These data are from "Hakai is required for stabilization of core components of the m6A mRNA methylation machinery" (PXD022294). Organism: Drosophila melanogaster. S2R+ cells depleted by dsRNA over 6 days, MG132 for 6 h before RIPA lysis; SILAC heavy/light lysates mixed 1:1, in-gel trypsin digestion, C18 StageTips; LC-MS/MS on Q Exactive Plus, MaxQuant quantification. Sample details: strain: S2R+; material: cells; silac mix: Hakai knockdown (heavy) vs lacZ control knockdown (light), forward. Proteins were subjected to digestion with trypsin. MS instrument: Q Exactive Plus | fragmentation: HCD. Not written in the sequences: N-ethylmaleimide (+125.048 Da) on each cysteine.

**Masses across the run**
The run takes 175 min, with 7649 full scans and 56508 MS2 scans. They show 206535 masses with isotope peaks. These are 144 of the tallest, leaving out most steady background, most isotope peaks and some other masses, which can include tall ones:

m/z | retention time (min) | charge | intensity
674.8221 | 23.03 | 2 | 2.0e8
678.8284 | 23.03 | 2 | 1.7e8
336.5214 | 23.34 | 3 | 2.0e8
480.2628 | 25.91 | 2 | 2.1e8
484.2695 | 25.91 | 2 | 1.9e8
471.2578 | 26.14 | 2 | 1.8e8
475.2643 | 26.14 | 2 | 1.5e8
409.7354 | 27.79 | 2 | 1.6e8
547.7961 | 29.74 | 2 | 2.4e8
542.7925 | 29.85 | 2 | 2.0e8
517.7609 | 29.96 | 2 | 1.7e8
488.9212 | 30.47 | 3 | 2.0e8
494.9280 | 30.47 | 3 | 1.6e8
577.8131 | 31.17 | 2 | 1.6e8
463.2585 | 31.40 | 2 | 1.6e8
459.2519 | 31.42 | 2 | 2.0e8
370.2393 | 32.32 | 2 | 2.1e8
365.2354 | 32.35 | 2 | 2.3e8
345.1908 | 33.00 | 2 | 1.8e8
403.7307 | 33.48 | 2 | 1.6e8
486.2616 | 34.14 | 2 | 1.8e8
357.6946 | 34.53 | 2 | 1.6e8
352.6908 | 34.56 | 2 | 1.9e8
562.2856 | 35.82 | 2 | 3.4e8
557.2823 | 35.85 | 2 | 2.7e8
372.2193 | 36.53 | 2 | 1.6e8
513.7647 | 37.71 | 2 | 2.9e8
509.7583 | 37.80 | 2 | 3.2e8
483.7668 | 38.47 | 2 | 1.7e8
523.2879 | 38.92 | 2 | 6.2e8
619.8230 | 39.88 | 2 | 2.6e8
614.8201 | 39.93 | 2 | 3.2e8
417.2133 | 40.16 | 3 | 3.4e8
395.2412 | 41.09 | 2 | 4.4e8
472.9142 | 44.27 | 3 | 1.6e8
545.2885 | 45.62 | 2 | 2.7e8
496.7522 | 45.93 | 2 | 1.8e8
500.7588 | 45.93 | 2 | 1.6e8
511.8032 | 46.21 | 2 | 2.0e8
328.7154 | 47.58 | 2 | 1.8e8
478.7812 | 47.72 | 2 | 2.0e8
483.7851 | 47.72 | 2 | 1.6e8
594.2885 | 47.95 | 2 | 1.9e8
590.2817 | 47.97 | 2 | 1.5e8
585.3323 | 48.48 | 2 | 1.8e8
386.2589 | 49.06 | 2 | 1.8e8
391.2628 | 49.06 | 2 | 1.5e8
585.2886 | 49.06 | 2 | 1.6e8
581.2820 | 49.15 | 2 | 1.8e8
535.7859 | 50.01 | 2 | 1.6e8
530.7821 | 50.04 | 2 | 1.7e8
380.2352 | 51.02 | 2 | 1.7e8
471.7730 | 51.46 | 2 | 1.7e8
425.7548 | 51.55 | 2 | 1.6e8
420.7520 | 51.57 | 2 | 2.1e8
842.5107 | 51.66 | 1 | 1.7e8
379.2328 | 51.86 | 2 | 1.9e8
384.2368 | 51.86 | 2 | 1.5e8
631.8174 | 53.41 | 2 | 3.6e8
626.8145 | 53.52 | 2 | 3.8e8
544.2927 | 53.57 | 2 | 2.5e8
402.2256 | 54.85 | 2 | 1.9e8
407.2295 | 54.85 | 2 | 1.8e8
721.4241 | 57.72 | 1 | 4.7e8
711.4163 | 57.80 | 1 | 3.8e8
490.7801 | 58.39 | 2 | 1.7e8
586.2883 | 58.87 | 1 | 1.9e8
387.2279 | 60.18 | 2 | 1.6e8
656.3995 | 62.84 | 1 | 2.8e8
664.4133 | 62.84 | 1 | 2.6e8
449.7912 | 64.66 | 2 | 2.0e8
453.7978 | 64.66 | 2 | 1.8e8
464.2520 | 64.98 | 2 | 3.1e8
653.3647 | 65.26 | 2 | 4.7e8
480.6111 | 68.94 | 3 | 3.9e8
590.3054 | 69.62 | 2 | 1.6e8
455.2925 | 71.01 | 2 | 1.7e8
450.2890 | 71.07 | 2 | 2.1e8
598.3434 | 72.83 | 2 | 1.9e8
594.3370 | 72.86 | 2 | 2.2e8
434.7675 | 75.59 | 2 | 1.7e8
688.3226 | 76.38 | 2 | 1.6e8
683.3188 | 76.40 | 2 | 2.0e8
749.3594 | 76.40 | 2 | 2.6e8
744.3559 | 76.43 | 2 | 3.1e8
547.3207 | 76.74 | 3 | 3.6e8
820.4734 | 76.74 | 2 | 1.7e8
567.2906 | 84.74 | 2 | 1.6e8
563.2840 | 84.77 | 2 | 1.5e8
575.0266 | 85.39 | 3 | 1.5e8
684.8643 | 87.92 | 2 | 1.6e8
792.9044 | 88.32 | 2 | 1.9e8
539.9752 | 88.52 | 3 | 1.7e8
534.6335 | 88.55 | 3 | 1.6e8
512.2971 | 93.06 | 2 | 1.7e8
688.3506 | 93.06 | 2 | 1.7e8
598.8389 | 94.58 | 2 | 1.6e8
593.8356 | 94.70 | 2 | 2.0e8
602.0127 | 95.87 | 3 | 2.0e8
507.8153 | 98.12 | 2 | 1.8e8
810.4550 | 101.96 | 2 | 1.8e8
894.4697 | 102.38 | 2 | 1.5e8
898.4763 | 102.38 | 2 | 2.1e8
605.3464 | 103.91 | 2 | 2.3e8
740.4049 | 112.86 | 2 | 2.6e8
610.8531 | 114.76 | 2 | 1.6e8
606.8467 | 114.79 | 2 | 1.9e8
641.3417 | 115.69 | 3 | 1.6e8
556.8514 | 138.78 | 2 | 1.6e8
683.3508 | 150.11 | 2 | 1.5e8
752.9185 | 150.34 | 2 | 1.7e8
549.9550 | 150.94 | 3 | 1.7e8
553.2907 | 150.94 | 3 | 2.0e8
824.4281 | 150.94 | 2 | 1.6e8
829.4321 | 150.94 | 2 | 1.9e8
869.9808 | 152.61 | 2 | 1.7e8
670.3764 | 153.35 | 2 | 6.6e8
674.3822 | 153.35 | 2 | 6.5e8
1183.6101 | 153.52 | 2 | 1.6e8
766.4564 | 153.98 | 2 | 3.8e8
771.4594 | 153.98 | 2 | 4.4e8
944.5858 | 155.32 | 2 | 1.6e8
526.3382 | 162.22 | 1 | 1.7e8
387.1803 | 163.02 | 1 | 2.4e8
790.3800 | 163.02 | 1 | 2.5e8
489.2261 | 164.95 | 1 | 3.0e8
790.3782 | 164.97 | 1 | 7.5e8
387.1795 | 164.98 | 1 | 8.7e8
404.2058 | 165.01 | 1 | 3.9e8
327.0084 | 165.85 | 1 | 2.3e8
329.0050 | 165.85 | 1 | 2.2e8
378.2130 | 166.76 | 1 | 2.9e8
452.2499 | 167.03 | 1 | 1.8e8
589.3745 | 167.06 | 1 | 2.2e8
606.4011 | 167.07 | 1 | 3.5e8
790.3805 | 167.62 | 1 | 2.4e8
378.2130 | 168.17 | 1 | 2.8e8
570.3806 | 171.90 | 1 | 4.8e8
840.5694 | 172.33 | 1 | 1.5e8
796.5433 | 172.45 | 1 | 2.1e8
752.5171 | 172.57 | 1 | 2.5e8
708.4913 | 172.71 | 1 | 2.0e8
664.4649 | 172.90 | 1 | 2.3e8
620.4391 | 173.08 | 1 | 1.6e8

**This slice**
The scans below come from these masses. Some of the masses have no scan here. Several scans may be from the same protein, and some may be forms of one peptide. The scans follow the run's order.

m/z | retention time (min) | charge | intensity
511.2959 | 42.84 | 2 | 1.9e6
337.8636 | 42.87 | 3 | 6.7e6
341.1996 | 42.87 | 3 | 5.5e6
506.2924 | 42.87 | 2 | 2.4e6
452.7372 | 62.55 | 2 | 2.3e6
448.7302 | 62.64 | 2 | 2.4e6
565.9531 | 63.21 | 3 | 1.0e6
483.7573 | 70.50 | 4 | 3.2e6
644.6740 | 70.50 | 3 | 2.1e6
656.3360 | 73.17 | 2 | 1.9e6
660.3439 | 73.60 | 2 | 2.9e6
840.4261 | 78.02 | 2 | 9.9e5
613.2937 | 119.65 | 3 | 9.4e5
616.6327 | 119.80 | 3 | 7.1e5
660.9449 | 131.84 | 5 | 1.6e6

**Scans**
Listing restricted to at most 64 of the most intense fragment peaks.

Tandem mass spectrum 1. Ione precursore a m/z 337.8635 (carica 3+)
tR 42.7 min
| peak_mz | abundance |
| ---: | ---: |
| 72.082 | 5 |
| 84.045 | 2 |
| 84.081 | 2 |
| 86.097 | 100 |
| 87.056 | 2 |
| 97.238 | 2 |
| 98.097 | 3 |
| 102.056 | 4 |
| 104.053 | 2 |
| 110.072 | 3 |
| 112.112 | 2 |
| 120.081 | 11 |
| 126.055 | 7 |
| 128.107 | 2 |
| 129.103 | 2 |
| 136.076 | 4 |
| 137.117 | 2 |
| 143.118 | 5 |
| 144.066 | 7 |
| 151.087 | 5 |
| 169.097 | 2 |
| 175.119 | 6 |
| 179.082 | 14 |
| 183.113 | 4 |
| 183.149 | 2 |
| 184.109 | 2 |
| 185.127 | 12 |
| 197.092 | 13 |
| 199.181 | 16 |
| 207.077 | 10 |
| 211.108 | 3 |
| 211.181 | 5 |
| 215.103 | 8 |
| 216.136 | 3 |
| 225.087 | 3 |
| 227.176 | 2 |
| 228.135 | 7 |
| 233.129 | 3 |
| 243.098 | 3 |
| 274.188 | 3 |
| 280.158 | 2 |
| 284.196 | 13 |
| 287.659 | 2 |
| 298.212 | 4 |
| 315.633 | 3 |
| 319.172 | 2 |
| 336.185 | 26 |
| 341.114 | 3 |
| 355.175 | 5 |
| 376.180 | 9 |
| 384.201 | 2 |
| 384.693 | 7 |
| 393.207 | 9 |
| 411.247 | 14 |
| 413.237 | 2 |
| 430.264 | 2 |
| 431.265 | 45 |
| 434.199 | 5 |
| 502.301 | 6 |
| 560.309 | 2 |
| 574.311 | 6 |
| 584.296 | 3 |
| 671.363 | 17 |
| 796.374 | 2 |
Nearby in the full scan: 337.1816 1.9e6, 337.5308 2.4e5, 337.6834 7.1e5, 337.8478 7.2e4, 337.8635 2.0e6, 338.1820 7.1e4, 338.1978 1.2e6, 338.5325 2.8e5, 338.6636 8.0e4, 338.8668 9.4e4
Peptide candidates:
* IINPYHVR	99%
Protein: non-specific serine/threonine protein kinase (AMPKalpha, Q5U118)
Labelled peaks: 86.097: L/I immonium, 336.185: y(5) 2+, 671.363: y(5), 199.181: a(2), 411.247: y(3), 393.207: y(6) 2+, 384.693: y(6)-NH3 2+, 228.135: IN internal, 574.311: y(4), 175.119: y(1), 72.082: V immonium, 136.076: Y immonium, 274.188: y(2), 110.072: H immonium, 287.659: y(4) 2+, 227.176: b(2), 87.056: N immonium

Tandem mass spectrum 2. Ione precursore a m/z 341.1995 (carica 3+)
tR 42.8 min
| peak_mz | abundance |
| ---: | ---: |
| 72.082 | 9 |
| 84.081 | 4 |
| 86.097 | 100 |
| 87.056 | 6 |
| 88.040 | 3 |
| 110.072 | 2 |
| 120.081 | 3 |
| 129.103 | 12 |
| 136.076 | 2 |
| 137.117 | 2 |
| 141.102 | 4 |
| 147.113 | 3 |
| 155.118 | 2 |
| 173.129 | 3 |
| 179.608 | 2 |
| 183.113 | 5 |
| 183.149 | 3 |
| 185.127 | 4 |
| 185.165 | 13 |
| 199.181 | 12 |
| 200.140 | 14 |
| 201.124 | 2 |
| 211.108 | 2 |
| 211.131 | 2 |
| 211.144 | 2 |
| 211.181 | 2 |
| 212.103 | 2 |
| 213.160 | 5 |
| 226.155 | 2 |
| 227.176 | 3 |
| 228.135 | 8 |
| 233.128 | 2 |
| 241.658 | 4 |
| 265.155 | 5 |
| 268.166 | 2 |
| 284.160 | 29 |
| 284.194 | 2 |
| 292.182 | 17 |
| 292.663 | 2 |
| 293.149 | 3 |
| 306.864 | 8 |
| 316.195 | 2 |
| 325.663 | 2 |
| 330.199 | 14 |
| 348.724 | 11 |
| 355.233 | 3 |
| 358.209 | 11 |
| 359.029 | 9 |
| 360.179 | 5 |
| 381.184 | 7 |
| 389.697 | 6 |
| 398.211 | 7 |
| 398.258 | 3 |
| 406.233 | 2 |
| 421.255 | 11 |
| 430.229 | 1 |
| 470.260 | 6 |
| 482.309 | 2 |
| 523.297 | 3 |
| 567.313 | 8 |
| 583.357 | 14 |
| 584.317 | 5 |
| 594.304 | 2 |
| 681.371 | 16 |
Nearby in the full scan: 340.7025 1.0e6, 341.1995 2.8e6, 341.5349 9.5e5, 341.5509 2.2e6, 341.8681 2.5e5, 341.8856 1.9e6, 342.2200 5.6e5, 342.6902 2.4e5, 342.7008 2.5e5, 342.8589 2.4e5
Compared with scan 1, the neutral mass is about 10.01 Da heavier. The peaks in common include scan 1's b(2). Shifted by that mass, divided by the ion's charge: scan 1's y(1) to 185.127, y(2) to 284.194, y(3) to 421.255, y(4) to 584.317, y(4) 2+ to 292.663.
Peptide candidates:
* IINPYHVR[+10.0083]	99%
Protein: non-specific serine/threonine protein kinase (AMPKalpha, Q5U118)
Labelled peaks: 86.097: L/I immonium, 681.371: y(5), 199.181: a(2), 421.255: y(3), 72.082: V immonium, 398.211: y(6) 2+, 87.056: N immonium, 389.697: y(6)-NH3 2+, 584.317: y(4), 185.127: y(1), 227.176: b(2), 284.194: y(2), 136.076: Y immonium, 110.072: H immonium, 211.131: y(3) 2+, 292.663: y(4) 2+

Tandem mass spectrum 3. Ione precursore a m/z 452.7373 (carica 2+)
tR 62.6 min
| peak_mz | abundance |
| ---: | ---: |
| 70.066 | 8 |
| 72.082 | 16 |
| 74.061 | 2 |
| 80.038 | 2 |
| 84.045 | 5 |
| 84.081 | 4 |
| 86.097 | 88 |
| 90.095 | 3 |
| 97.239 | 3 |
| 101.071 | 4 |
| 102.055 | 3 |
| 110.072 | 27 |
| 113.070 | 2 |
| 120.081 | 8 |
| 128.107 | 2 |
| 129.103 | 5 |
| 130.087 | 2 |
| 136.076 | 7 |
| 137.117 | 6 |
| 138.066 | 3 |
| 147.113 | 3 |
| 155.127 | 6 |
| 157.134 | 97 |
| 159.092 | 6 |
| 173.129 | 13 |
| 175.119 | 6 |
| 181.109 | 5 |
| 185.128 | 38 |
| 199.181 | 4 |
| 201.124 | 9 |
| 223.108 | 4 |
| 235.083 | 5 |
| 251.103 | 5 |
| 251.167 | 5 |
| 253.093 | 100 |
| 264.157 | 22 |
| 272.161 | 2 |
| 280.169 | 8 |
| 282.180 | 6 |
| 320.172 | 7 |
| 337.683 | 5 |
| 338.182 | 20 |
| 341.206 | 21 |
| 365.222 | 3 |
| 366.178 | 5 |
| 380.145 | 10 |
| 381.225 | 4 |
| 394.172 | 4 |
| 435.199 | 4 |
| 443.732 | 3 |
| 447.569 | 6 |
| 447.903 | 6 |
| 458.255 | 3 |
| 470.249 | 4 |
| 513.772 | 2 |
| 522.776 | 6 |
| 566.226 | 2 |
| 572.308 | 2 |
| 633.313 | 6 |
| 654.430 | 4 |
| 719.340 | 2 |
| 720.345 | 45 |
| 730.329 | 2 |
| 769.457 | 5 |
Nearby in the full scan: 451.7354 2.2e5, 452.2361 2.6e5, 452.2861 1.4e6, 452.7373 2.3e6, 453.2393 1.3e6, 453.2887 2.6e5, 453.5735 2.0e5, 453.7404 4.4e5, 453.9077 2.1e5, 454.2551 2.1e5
Peptide candidates:
* ALSYEWK[+8.0142]	98%
Protein: non-specific serine/threonine protein kinase (AMPKalpha, Q5U118)
Labelled peaks: 157.134: a(2), 86.097: L/I immonium, 720.345: y(5), 185.128: b(2), 341.206: y(2), 173.129: LS-CO internal, 380.145: SYE internal, 201.124: LS internal, 136.076: Y immonium, 155.127: y(1), 137.117: y(1)-H2O, 159.092: W immonium, 633.313: y(4), 84.045: E-H2O immonium, 251.103: SY internal, 470.249: y(3), 223.108: SY-CO internal, 443.732: p-H2O 2+, 102.055: E immonium, 272.161: b(3), 566.226: SYEW internal

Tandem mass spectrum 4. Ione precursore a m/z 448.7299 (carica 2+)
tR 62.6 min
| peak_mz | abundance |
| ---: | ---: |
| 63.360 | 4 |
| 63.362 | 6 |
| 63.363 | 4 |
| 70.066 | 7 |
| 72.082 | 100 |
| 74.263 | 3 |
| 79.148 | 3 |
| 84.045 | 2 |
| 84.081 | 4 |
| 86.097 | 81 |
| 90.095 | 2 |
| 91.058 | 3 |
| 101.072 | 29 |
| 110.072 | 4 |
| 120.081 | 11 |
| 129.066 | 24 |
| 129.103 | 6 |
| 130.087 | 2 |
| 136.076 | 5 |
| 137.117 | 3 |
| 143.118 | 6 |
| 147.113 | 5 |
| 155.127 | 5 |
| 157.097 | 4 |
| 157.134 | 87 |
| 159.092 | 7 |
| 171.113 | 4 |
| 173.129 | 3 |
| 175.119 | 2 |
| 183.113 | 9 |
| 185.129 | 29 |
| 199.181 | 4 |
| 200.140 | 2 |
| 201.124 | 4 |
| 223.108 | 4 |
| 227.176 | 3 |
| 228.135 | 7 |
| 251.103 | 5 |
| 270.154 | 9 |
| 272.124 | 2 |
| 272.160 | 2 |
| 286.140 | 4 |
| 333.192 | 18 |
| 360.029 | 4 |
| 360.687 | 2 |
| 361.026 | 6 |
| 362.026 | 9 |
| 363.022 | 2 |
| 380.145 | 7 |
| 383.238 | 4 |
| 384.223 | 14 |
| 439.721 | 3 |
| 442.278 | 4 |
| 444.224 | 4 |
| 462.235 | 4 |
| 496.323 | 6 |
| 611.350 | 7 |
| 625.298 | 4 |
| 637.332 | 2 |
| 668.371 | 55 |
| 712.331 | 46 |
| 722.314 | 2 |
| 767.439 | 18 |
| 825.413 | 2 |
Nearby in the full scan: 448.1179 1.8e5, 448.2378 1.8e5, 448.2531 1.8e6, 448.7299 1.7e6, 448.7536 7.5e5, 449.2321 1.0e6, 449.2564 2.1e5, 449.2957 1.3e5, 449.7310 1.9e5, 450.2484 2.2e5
Compared with scan 3, the neutral mass is about 8.01 Da lighter. Recurring here: that scan's b(2) and b(3). Moved by the same mass: scan 3's y(1) to 147.113, y(2) to 333.192, y(3) to 462.235, y(4) to 625.298, y(5) to 712.331.
Peptide candidates:
* ALSYEWK	99%
Protein: non-specific serine/threonine protein kinase (AMPKalpha, Q5U118)
Labelled peaks: 157.134: a(2), 86.097: L/I immonium, 712.331: y(5), 185.129: b(2), 333.192: y(2), 183.113: LS-H2O internal, 380.145: SYE internal, 159.092: W immonium, 129.103: y(1)-H2O, 136.076: Y immonium, 147.113: y(1), 251.103: SY internal, 625.298: y(4), 462.235: y(3), 84.081: K-NH3 immonium, 201.124: LS internal, 444.224: y(3)-H2O, 223.108: SY-CO internal, 439.721: p-H2O 2+, 173.129: LS-CO internal, 272.160: b(3), 825.413: y(6), 84.045: E-H2O immonium, 130.087: y(1)-NH3

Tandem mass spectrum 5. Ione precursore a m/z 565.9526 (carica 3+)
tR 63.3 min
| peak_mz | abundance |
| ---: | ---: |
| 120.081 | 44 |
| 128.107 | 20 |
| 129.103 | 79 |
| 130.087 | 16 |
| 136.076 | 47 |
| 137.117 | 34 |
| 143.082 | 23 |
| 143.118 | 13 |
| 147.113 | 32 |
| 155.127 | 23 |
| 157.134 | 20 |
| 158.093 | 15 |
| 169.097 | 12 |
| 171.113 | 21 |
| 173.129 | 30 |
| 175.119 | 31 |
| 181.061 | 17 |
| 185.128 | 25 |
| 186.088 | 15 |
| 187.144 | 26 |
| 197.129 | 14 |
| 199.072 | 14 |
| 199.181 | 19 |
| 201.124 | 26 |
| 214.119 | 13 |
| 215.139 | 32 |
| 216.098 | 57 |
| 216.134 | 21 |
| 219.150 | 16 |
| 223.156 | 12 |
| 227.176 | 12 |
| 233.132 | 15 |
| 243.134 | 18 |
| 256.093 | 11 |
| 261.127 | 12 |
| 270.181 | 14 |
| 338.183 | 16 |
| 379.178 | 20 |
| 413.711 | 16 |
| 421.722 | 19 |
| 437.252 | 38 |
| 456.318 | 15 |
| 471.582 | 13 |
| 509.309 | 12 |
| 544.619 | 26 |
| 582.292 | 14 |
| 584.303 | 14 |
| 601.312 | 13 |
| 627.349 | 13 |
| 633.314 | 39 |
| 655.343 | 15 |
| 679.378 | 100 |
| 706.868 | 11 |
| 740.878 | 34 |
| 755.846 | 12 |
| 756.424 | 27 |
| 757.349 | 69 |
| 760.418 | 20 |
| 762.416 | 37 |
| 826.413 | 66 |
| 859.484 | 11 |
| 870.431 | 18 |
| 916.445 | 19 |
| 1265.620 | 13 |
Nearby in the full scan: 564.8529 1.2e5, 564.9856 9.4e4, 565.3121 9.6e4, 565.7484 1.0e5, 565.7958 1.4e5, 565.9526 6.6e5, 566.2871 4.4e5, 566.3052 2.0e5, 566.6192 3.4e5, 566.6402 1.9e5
Peptide candidates:
* SQSKPNDIM[+15.9949]LEVYR	99%
Protein: non-specific serine/threonine protein kinase (AMPKalpha, Q5U118)
Labelled peaks: 679.378: y(5), 757.349: b(7), 826.413: y(6), 216.098: b(2), 136.076: Y immonium, 633.314: y(10) 2+, 437.252: y(3), 762.416: y(6)-CH4SO, 740.878: y(12) 2+, 175.119: y(1), 544.619: p-CH4SO 3+, 379.178: b(7) 2+, 870.431: b(8), 413.711: y(6) 2+, 338.183: y(2), 158.093: y(1)-NH3, 199.072: b(2)-NH3, 601.312: y(10)-CH4SO 2+, 1265.620: y(10)

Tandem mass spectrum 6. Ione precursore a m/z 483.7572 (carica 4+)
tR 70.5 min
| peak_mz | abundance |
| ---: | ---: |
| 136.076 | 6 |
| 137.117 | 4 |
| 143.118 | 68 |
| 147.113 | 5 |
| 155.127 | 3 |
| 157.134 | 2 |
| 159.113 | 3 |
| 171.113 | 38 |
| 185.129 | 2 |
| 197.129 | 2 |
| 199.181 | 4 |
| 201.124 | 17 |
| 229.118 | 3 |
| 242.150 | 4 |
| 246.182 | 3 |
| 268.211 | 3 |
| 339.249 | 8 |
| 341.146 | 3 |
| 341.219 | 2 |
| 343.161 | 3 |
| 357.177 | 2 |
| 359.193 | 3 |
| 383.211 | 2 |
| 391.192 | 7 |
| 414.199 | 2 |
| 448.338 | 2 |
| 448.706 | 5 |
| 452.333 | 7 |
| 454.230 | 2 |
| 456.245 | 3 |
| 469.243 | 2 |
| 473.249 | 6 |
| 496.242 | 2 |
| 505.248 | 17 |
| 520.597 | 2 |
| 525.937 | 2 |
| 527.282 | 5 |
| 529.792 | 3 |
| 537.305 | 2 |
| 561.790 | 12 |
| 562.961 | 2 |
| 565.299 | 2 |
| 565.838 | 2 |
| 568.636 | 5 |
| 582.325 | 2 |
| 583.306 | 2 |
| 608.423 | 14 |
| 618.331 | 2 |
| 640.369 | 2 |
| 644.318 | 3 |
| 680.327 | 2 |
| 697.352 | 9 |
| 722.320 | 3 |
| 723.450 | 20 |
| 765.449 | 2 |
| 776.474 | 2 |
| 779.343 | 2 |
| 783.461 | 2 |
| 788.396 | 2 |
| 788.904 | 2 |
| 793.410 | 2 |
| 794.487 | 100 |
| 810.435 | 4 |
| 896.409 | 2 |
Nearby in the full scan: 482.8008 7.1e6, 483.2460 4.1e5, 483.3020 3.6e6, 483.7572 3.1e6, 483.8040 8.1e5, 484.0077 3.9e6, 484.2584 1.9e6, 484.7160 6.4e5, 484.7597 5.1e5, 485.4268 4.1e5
Peptide candidates:
* DLKPENLLLDHNM[+15.9949]HVK	99%
Protein: non-specific serine/threonine protein kinase (AMPKalpha, Q5U118)
Labelled peaks: 201.124: a(2), 505.248: y(8) 2+, 561.790: y(9) 2+, 697.352: b(6), 391.192: y(6) 2+, 473.249: y(8)-CH4SO 2+, 448.706: y(7) 2+, 568.636: y(14) 3+, 147.113: y(1), 810.435: b(7), 341.146: PEN internal, 529.792: y(9)-CH4SO 2+, 229.118: b(2), 644.318: y(5), 246.182: y(2), 359.193: y(6)-CH4SO 2+, 496.242: y(8)-H2O 2+, 680.327: b(6)-NH3, 618.331: y(10) 2+, 583.306: b(5), 896.409: y(7), 788.904: y(13) 2+ iso1, 788.396: y(13) 2+, 341.219: NLL internal, 469.243: KPEN internal, 525.937: y(13) 3+, 454.230: PENL internal, 357.177: ENL internal, 565.299: b(5)-H2O, 793.410: b(7)-NH3

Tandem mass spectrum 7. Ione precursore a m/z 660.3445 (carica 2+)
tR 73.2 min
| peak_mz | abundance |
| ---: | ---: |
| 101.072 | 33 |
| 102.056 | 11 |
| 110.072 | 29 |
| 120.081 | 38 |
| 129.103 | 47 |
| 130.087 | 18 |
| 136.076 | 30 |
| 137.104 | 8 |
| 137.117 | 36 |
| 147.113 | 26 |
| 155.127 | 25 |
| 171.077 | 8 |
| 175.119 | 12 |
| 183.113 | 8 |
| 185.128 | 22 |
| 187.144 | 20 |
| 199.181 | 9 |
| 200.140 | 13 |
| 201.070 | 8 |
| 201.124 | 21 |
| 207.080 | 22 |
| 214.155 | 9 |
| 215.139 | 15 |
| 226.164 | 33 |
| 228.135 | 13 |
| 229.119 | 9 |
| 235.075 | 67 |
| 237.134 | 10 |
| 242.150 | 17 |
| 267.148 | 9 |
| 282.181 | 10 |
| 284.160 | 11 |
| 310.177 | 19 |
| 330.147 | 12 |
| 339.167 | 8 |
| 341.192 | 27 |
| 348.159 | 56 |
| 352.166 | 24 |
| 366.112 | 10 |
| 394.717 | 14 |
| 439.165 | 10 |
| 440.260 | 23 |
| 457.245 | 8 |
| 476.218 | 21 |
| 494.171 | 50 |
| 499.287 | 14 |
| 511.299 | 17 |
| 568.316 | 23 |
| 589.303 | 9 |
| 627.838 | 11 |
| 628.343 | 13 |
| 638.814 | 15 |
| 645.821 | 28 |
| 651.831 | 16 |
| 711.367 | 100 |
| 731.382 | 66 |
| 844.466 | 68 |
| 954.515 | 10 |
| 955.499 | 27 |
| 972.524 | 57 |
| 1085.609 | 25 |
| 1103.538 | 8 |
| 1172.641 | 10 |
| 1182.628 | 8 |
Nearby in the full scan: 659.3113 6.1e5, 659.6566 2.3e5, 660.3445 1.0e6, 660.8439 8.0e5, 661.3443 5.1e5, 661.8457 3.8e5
Peptide candidates:
* M[+15.9949]SLQLYQVDAK[+8.0142]	99%
Protein: non-specific serine/threonine protein kinase (AMPKalpha, Q5U118)
Labelled peaks: 844.466: y(7), 235.075: b(2), 731.382: y(6), 972.524: y(8), 348.159: b(3), 137.117: y(1)-H2O, 226.164: y(2), 101.072: Q immonium, 136.076: Y immonium, 955.499: y(8)-NH3, 341.192: y(3), 155.127: y(1), 1085.609: y(9), 440.260: y(4), 568.316: y(5), 207.080: a(2), 201.124: SL internal, 476.218: b(4), 242.150: LQ internal, 651.831: p-NH3 2+, 200.140: QV-CO internal, 628.343: p-CH4SO 2+, 228.135: QV internal, 330.147: b(3)-H2O, 284.160: b(3)-CH4SO, 1172.641: y(10), 954.515: y(8)-H2O, 589.303: b(5), 214.155: LQ-CO internal, 183.113: SL-H2O internal, 171.077: b(2)-CH4SO

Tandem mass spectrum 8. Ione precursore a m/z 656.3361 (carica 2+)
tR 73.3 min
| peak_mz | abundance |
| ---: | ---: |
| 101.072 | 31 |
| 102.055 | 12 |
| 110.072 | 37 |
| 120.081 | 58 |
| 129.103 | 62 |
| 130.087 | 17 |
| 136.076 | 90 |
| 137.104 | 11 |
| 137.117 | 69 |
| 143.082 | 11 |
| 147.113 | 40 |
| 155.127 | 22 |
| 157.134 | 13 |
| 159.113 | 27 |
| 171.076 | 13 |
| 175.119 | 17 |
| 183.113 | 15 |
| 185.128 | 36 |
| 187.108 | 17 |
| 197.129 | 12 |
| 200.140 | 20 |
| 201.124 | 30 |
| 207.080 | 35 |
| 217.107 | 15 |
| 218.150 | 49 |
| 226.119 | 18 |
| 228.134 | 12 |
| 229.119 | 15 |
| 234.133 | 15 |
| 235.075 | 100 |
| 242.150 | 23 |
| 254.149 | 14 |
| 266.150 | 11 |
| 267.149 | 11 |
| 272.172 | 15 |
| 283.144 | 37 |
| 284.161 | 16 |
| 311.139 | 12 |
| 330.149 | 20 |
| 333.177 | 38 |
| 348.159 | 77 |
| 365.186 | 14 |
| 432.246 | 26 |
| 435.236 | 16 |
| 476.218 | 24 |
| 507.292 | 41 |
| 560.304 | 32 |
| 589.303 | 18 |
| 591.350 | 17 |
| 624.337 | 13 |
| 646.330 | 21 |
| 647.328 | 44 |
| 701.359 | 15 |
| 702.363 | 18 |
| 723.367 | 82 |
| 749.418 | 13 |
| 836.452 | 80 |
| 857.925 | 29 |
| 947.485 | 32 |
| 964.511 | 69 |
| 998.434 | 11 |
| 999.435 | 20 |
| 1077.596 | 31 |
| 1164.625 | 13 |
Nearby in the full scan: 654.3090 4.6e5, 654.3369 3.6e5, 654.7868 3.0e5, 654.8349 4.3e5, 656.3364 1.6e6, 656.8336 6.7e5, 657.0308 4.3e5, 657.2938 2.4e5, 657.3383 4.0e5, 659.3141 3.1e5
Compared with scan 7, the neutral mass is about 8.02 Da lighter. Shared peaks include that scan's b(2), b(3), b(4) and b(5). Shifted by that mass: that scan's y(1) to 147.113, y(2) to 218.150, y(3) to 333.177, y(4) to 432.246, y(5) to 560.304.
Peptide candidates:
* M[+15.9949]SLQLYQVDAK	99%
Protein: non-specific serine/threonine protein kinase (AMPKalpha, Q5U118)
Labelled peaks: 235.075: b(2), 136.076: Y immonium, 723.367: y(6), 836.452: y(7), 348.159: b(3), 964.511: y(8), 129.103: y(1)-H2O, 218.150: y(2), 647.328: p-H2O 2+, 147.113: y(1), 333.177: y(3), 207.080: a(2), 947.485: y(8)-NH3, 560.304: y(5), 101.072: Q immonium, 1077.596: y(9), 201.124: y(2)-NH3, 432.246: y(4), 476.218: b(4), 242.150: LQ internal, 200.140: y(2)-H2O, 330.149: b(3)-H2O, 589.303: b(5), 130.087: y(1)-NH3, 284.161: b(3)-CH4SO, 624.337: p-CH4SO 2+, 171.076: b(2)-CH4SO, 1164.625: y(10), 228.134: QV internal

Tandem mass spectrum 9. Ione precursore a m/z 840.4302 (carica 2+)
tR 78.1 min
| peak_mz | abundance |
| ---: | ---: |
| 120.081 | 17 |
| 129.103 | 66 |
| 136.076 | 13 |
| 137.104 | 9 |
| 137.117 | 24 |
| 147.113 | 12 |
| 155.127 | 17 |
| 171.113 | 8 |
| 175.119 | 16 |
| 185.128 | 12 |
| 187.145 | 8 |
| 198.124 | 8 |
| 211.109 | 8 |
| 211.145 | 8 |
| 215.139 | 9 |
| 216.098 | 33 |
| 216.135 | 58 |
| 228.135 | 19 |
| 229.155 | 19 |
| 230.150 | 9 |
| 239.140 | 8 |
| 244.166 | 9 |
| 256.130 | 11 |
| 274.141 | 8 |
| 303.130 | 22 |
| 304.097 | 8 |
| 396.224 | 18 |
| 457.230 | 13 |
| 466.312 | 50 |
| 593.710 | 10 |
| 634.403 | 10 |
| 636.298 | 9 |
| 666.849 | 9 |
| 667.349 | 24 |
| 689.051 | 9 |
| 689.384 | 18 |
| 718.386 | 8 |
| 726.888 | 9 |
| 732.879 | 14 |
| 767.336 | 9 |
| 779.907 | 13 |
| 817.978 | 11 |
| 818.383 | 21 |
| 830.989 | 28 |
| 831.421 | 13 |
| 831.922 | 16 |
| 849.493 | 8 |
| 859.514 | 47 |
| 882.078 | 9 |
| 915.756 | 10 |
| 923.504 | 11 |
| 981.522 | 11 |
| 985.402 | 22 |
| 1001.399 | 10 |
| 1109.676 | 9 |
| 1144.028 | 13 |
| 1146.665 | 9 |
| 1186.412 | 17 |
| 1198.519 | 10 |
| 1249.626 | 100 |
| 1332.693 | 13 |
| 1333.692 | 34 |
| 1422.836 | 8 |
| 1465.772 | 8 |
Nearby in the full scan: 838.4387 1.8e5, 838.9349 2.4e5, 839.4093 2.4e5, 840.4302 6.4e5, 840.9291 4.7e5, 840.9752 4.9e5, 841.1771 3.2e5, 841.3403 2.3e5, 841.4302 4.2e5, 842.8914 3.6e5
Compared with scan 5, this peptide measures about 15.99 Da lighter. Shared peaks include that scan's b(2) and y(1). Moved by the same mass, divided by the ion's charge: scan 5's y(10) to 1249.626, y(12) 2+ to 732.879.
Peptide candidates:
* SQSKPNDIMLEVYR	90%
Protein: non-specific serine/threonine protein kinase (AMPKalpha, Q5U118)
Labelled peaks: 1249.626: y(10), 216.098: b(2), 303.130: b(3), 175.119: y(1), 831.922: p-H2O 2+ iso1, 732.879: y(12) 2+, 136.076: Y immonium, 831.421: p-H2O 2+, 923.504: y(7)

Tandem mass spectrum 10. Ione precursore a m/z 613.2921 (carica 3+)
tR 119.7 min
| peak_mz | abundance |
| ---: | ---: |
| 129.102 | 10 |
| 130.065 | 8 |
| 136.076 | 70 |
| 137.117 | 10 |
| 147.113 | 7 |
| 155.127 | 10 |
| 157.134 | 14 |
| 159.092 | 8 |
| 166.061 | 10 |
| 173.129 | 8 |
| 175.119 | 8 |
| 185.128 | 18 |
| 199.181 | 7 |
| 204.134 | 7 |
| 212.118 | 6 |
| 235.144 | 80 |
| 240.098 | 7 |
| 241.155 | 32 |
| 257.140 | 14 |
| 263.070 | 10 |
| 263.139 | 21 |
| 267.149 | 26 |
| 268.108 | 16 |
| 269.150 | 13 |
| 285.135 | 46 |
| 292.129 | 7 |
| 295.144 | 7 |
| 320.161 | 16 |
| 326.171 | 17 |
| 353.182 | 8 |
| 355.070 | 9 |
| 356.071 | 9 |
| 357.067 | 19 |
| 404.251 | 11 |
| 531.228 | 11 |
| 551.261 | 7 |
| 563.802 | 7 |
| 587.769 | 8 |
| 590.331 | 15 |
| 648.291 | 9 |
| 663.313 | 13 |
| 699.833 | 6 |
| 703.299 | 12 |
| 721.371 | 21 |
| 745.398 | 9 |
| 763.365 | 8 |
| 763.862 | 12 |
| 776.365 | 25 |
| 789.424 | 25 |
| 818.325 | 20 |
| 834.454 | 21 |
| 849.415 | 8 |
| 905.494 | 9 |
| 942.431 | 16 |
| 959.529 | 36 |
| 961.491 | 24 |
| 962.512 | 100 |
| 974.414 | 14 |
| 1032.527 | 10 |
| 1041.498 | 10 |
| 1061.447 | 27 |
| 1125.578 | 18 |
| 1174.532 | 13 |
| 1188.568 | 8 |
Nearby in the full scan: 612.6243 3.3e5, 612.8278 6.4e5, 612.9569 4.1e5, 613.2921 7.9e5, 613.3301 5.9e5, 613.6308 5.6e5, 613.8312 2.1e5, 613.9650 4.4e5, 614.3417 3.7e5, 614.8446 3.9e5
Peptide candidates:
* FFQQIISGVDYCHR	90%
Protein: non-specific serine/threonine protein kinase (AMPKalpha, Q5U118)
Labelled peaks: 136.076: Y immonium, 1061.447: y(8), 267.149: a(2), 818.325: y(5), 974.414: y(7), 1174.532: y(9), 763.862: y(12)-NH3 2+, 703.299: y(4), 531.228: y(8) 2+, 763.365: y(12)-H2O 2+, 587.769: y(9) 2+, 175.119: y(1), 551.261: b(4), 295.144: b(2), 699.833: y(11)-NH3 2+

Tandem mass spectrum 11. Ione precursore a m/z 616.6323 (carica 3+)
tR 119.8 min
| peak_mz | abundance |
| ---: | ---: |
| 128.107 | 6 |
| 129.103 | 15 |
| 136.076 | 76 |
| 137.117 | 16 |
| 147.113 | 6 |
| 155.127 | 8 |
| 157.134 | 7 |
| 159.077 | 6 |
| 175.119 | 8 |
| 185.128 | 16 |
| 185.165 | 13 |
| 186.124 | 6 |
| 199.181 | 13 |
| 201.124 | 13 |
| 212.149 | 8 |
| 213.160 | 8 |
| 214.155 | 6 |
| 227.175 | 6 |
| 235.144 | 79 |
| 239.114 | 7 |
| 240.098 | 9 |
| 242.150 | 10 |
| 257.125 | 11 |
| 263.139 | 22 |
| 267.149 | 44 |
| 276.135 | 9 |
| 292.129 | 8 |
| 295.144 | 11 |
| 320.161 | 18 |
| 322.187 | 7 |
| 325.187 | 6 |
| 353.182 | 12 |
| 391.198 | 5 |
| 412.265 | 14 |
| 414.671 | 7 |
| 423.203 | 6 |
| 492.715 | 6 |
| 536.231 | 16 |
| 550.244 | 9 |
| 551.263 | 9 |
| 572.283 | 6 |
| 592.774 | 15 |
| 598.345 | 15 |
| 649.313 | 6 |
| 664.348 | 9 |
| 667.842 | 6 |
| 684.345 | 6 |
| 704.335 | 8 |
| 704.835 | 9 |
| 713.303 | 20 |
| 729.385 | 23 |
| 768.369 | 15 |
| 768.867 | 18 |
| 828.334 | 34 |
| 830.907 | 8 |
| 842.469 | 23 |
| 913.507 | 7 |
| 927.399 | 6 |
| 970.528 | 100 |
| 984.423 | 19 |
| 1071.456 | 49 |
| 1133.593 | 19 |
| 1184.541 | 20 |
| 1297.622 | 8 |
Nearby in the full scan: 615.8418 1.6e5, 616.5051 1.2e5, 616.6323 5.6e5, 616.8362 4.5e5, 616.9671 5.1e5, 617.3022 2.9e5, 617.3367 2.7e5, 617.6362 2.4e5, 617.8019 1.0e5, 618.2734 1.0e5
Relative to scan 10, the neutral mass is about 10.02 Da heavier. The peaks in common include that scan's b(2) and b(4). Shifted by that mass, divided by the ion's charge: scan 10's y(4) to 713.303, y(5) to 828.334, y(7) to 984.423, y(8) to 1071.456, y(8) 2+ to 536.231.
Peptide candidates:
* FFQQIISGVDYCHR[+10.0083]	99%
Protein: non-specific serine/threonine protein kinase (AMPKalpha, Q5U118)
Labelled peaks: 136.076: Y immonium, 1071.456: y(8), 267.149: a(2), 828.334: y(5), 713.303: y(4), 1184.541: y(9), 984.423: y(7), 768.867: y(12)-NH3 2+, 185.128: y(1), 536.231: y(8) 2+, 768.369: y(12)-H2O 2+, 592.774: y(9) 2+, 201.124: IS internal, 199.181: II-CO internal, 257.125: QQ internal, 295.144: b(2), 242.150: QI internal, 664.348: b(5), 276.135: FQ internal, 550.244: y(3), 551.263: b(4), 704.835: y(11)-NH3 2+, 1297.622: y(10), 704.335: y(11)-H2O 2+, 414.671: y(5) 2+, 322.187: y(2), 214.155: QI-CO internal, 492.715: y(7) 2+, 927.399: y(6), 649.313: y(10) 2+, 227.175: II internal, 423.203: b(3)

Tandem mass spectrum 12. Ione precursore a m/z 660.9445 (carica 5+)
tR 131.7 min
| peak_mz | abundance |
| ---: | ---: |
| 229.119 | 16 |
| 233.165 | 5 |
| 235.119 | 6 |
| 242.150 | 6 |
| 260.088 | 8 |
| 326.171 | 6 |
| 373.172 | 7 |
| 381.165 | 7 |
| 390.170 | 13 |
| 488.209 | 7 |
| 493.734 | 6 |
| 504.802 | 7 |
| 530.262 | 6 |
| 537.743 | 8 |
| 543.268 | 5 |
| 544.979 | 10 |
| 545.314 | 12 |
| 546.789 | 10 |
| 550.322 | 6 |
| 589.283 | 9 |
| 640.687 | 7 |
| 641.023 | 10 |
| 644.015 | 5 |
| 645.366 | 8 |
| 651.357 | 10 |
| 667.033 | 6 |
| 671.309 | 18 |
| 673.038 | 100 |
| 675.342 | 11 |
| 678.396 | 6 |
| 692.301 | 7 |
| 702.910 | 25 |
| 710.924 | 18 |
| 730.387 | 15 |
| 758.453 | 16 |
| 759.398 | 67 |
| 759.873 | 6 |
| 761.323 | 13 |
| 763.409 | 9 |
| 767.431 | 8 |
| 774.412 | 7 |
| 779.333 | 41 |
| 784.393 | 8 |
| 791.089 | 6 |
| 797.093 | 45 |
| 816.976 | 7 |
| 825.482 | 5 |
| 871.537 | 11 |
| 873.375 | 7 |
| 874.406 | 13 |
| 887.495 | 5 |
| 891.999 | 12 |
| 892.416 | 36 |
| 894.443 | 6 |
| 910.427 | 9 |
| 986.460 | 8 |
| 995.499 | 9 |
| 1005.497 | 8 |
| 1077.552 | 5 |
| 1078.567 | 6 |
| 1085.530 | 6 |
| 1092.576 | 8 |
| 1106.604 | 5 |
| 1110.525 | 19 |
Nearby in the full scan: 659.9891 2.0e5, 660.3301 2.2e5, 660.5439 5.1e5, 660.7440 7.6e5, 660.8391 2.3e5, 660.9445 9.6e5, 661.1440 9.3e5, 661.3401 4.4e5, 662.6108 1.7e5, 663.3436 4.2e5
Peptide candidates:
* ETEVHNSLLSGDPHDQLAIAYHLIIDNKR as its M+2 isotope	90%
Protein: non-specific serine/threonine protein kinase (AMPKalpha, Q5U118)
Labelled peaks: 673.038: y(17) 3+, 759.398: y(20) 3+, 797.093: y(21) 3+, 779.333: b(7)-H2O, 892.416: b(8)-H2O, 229.119: EV internal, 758.453: y(6), 730.387: y(19) 3+, 390.170: b(7)-H2O 2+, 891.999: y(15) 2+, 871.537: y(7), 641.023: y(16) 3+ iso1, 910.427: b(8), 1005.497: b(9)-H2O, 645.366: y(5), 260.088: SGD internal, 640.687: y(16) 3+, 692.301: b(6)-H2O, 373.172: LSGD internal, 504.802: y(8) 2+, 235.119: PH internal, 678.396: y(11) 2+, 242.150: QL internal, 825.482: y(14)-H2O 2+

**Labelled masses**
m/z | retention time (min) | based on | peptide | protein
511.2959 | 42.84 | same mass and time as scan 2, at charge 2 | IINPYHVR[+10.0083] | AMPKalpha
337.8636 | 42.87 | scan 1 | IINPYHVR | AMPKalpha
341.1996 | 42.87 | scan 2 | IINPYHVR[+10.0083] | AMPKalpha
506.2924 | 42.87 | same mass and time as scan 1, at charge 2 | IINPYHVR | AMPKalpha
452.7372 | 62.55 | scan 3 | ALSYEWK[+8.0142] | AMPKalpha
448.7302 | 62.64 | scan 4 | ALSYEWK | AMPKalpha
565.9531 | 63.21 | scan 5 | SQSKPNDIM[+15.9949]LEVYR | AMPKalpha
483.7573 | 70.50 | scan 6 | DLKPENLLLDHNM[+15.9949]HVK | AMPKalpha
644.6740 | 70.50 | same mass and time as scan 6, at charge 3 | DLKPENLLLDHNM[+15.9949]HVK | AMPKalpha
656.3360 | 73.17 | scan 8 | M[+15.9949]SLQLYQVDAK | AMPKalpha
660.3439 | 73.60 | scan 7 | M[+15.9949]SLQLYQVDAK[+8.0142] | AMPKalpha
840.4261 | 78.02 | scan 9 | SQSKPNDIMLEVYR | AMPKalpha
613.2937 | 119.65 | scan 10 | FFQQIISGVDYCHR | AMPKalpha
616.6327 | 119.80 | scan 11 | FFQQIISGVDYCHR[+10.0083] | AMPKalpha
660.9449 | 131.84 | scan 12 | ETEVHNSLLSGDPHDQLAIAYHLIIDNKR as its M+2 isotope | AMPKalpha

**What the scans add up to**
- Scans 1, 2, 3, 4, 5, 6, 7, 8, 9, 10, 11 and 12: 7 peptides of non-specific serine/threonine protein kinase (AMPKalpha, Q5U118). These scans cover residues 131-144, 151-166, 316-344, 466-479, 483-497 and 511-521 of its 582 residues.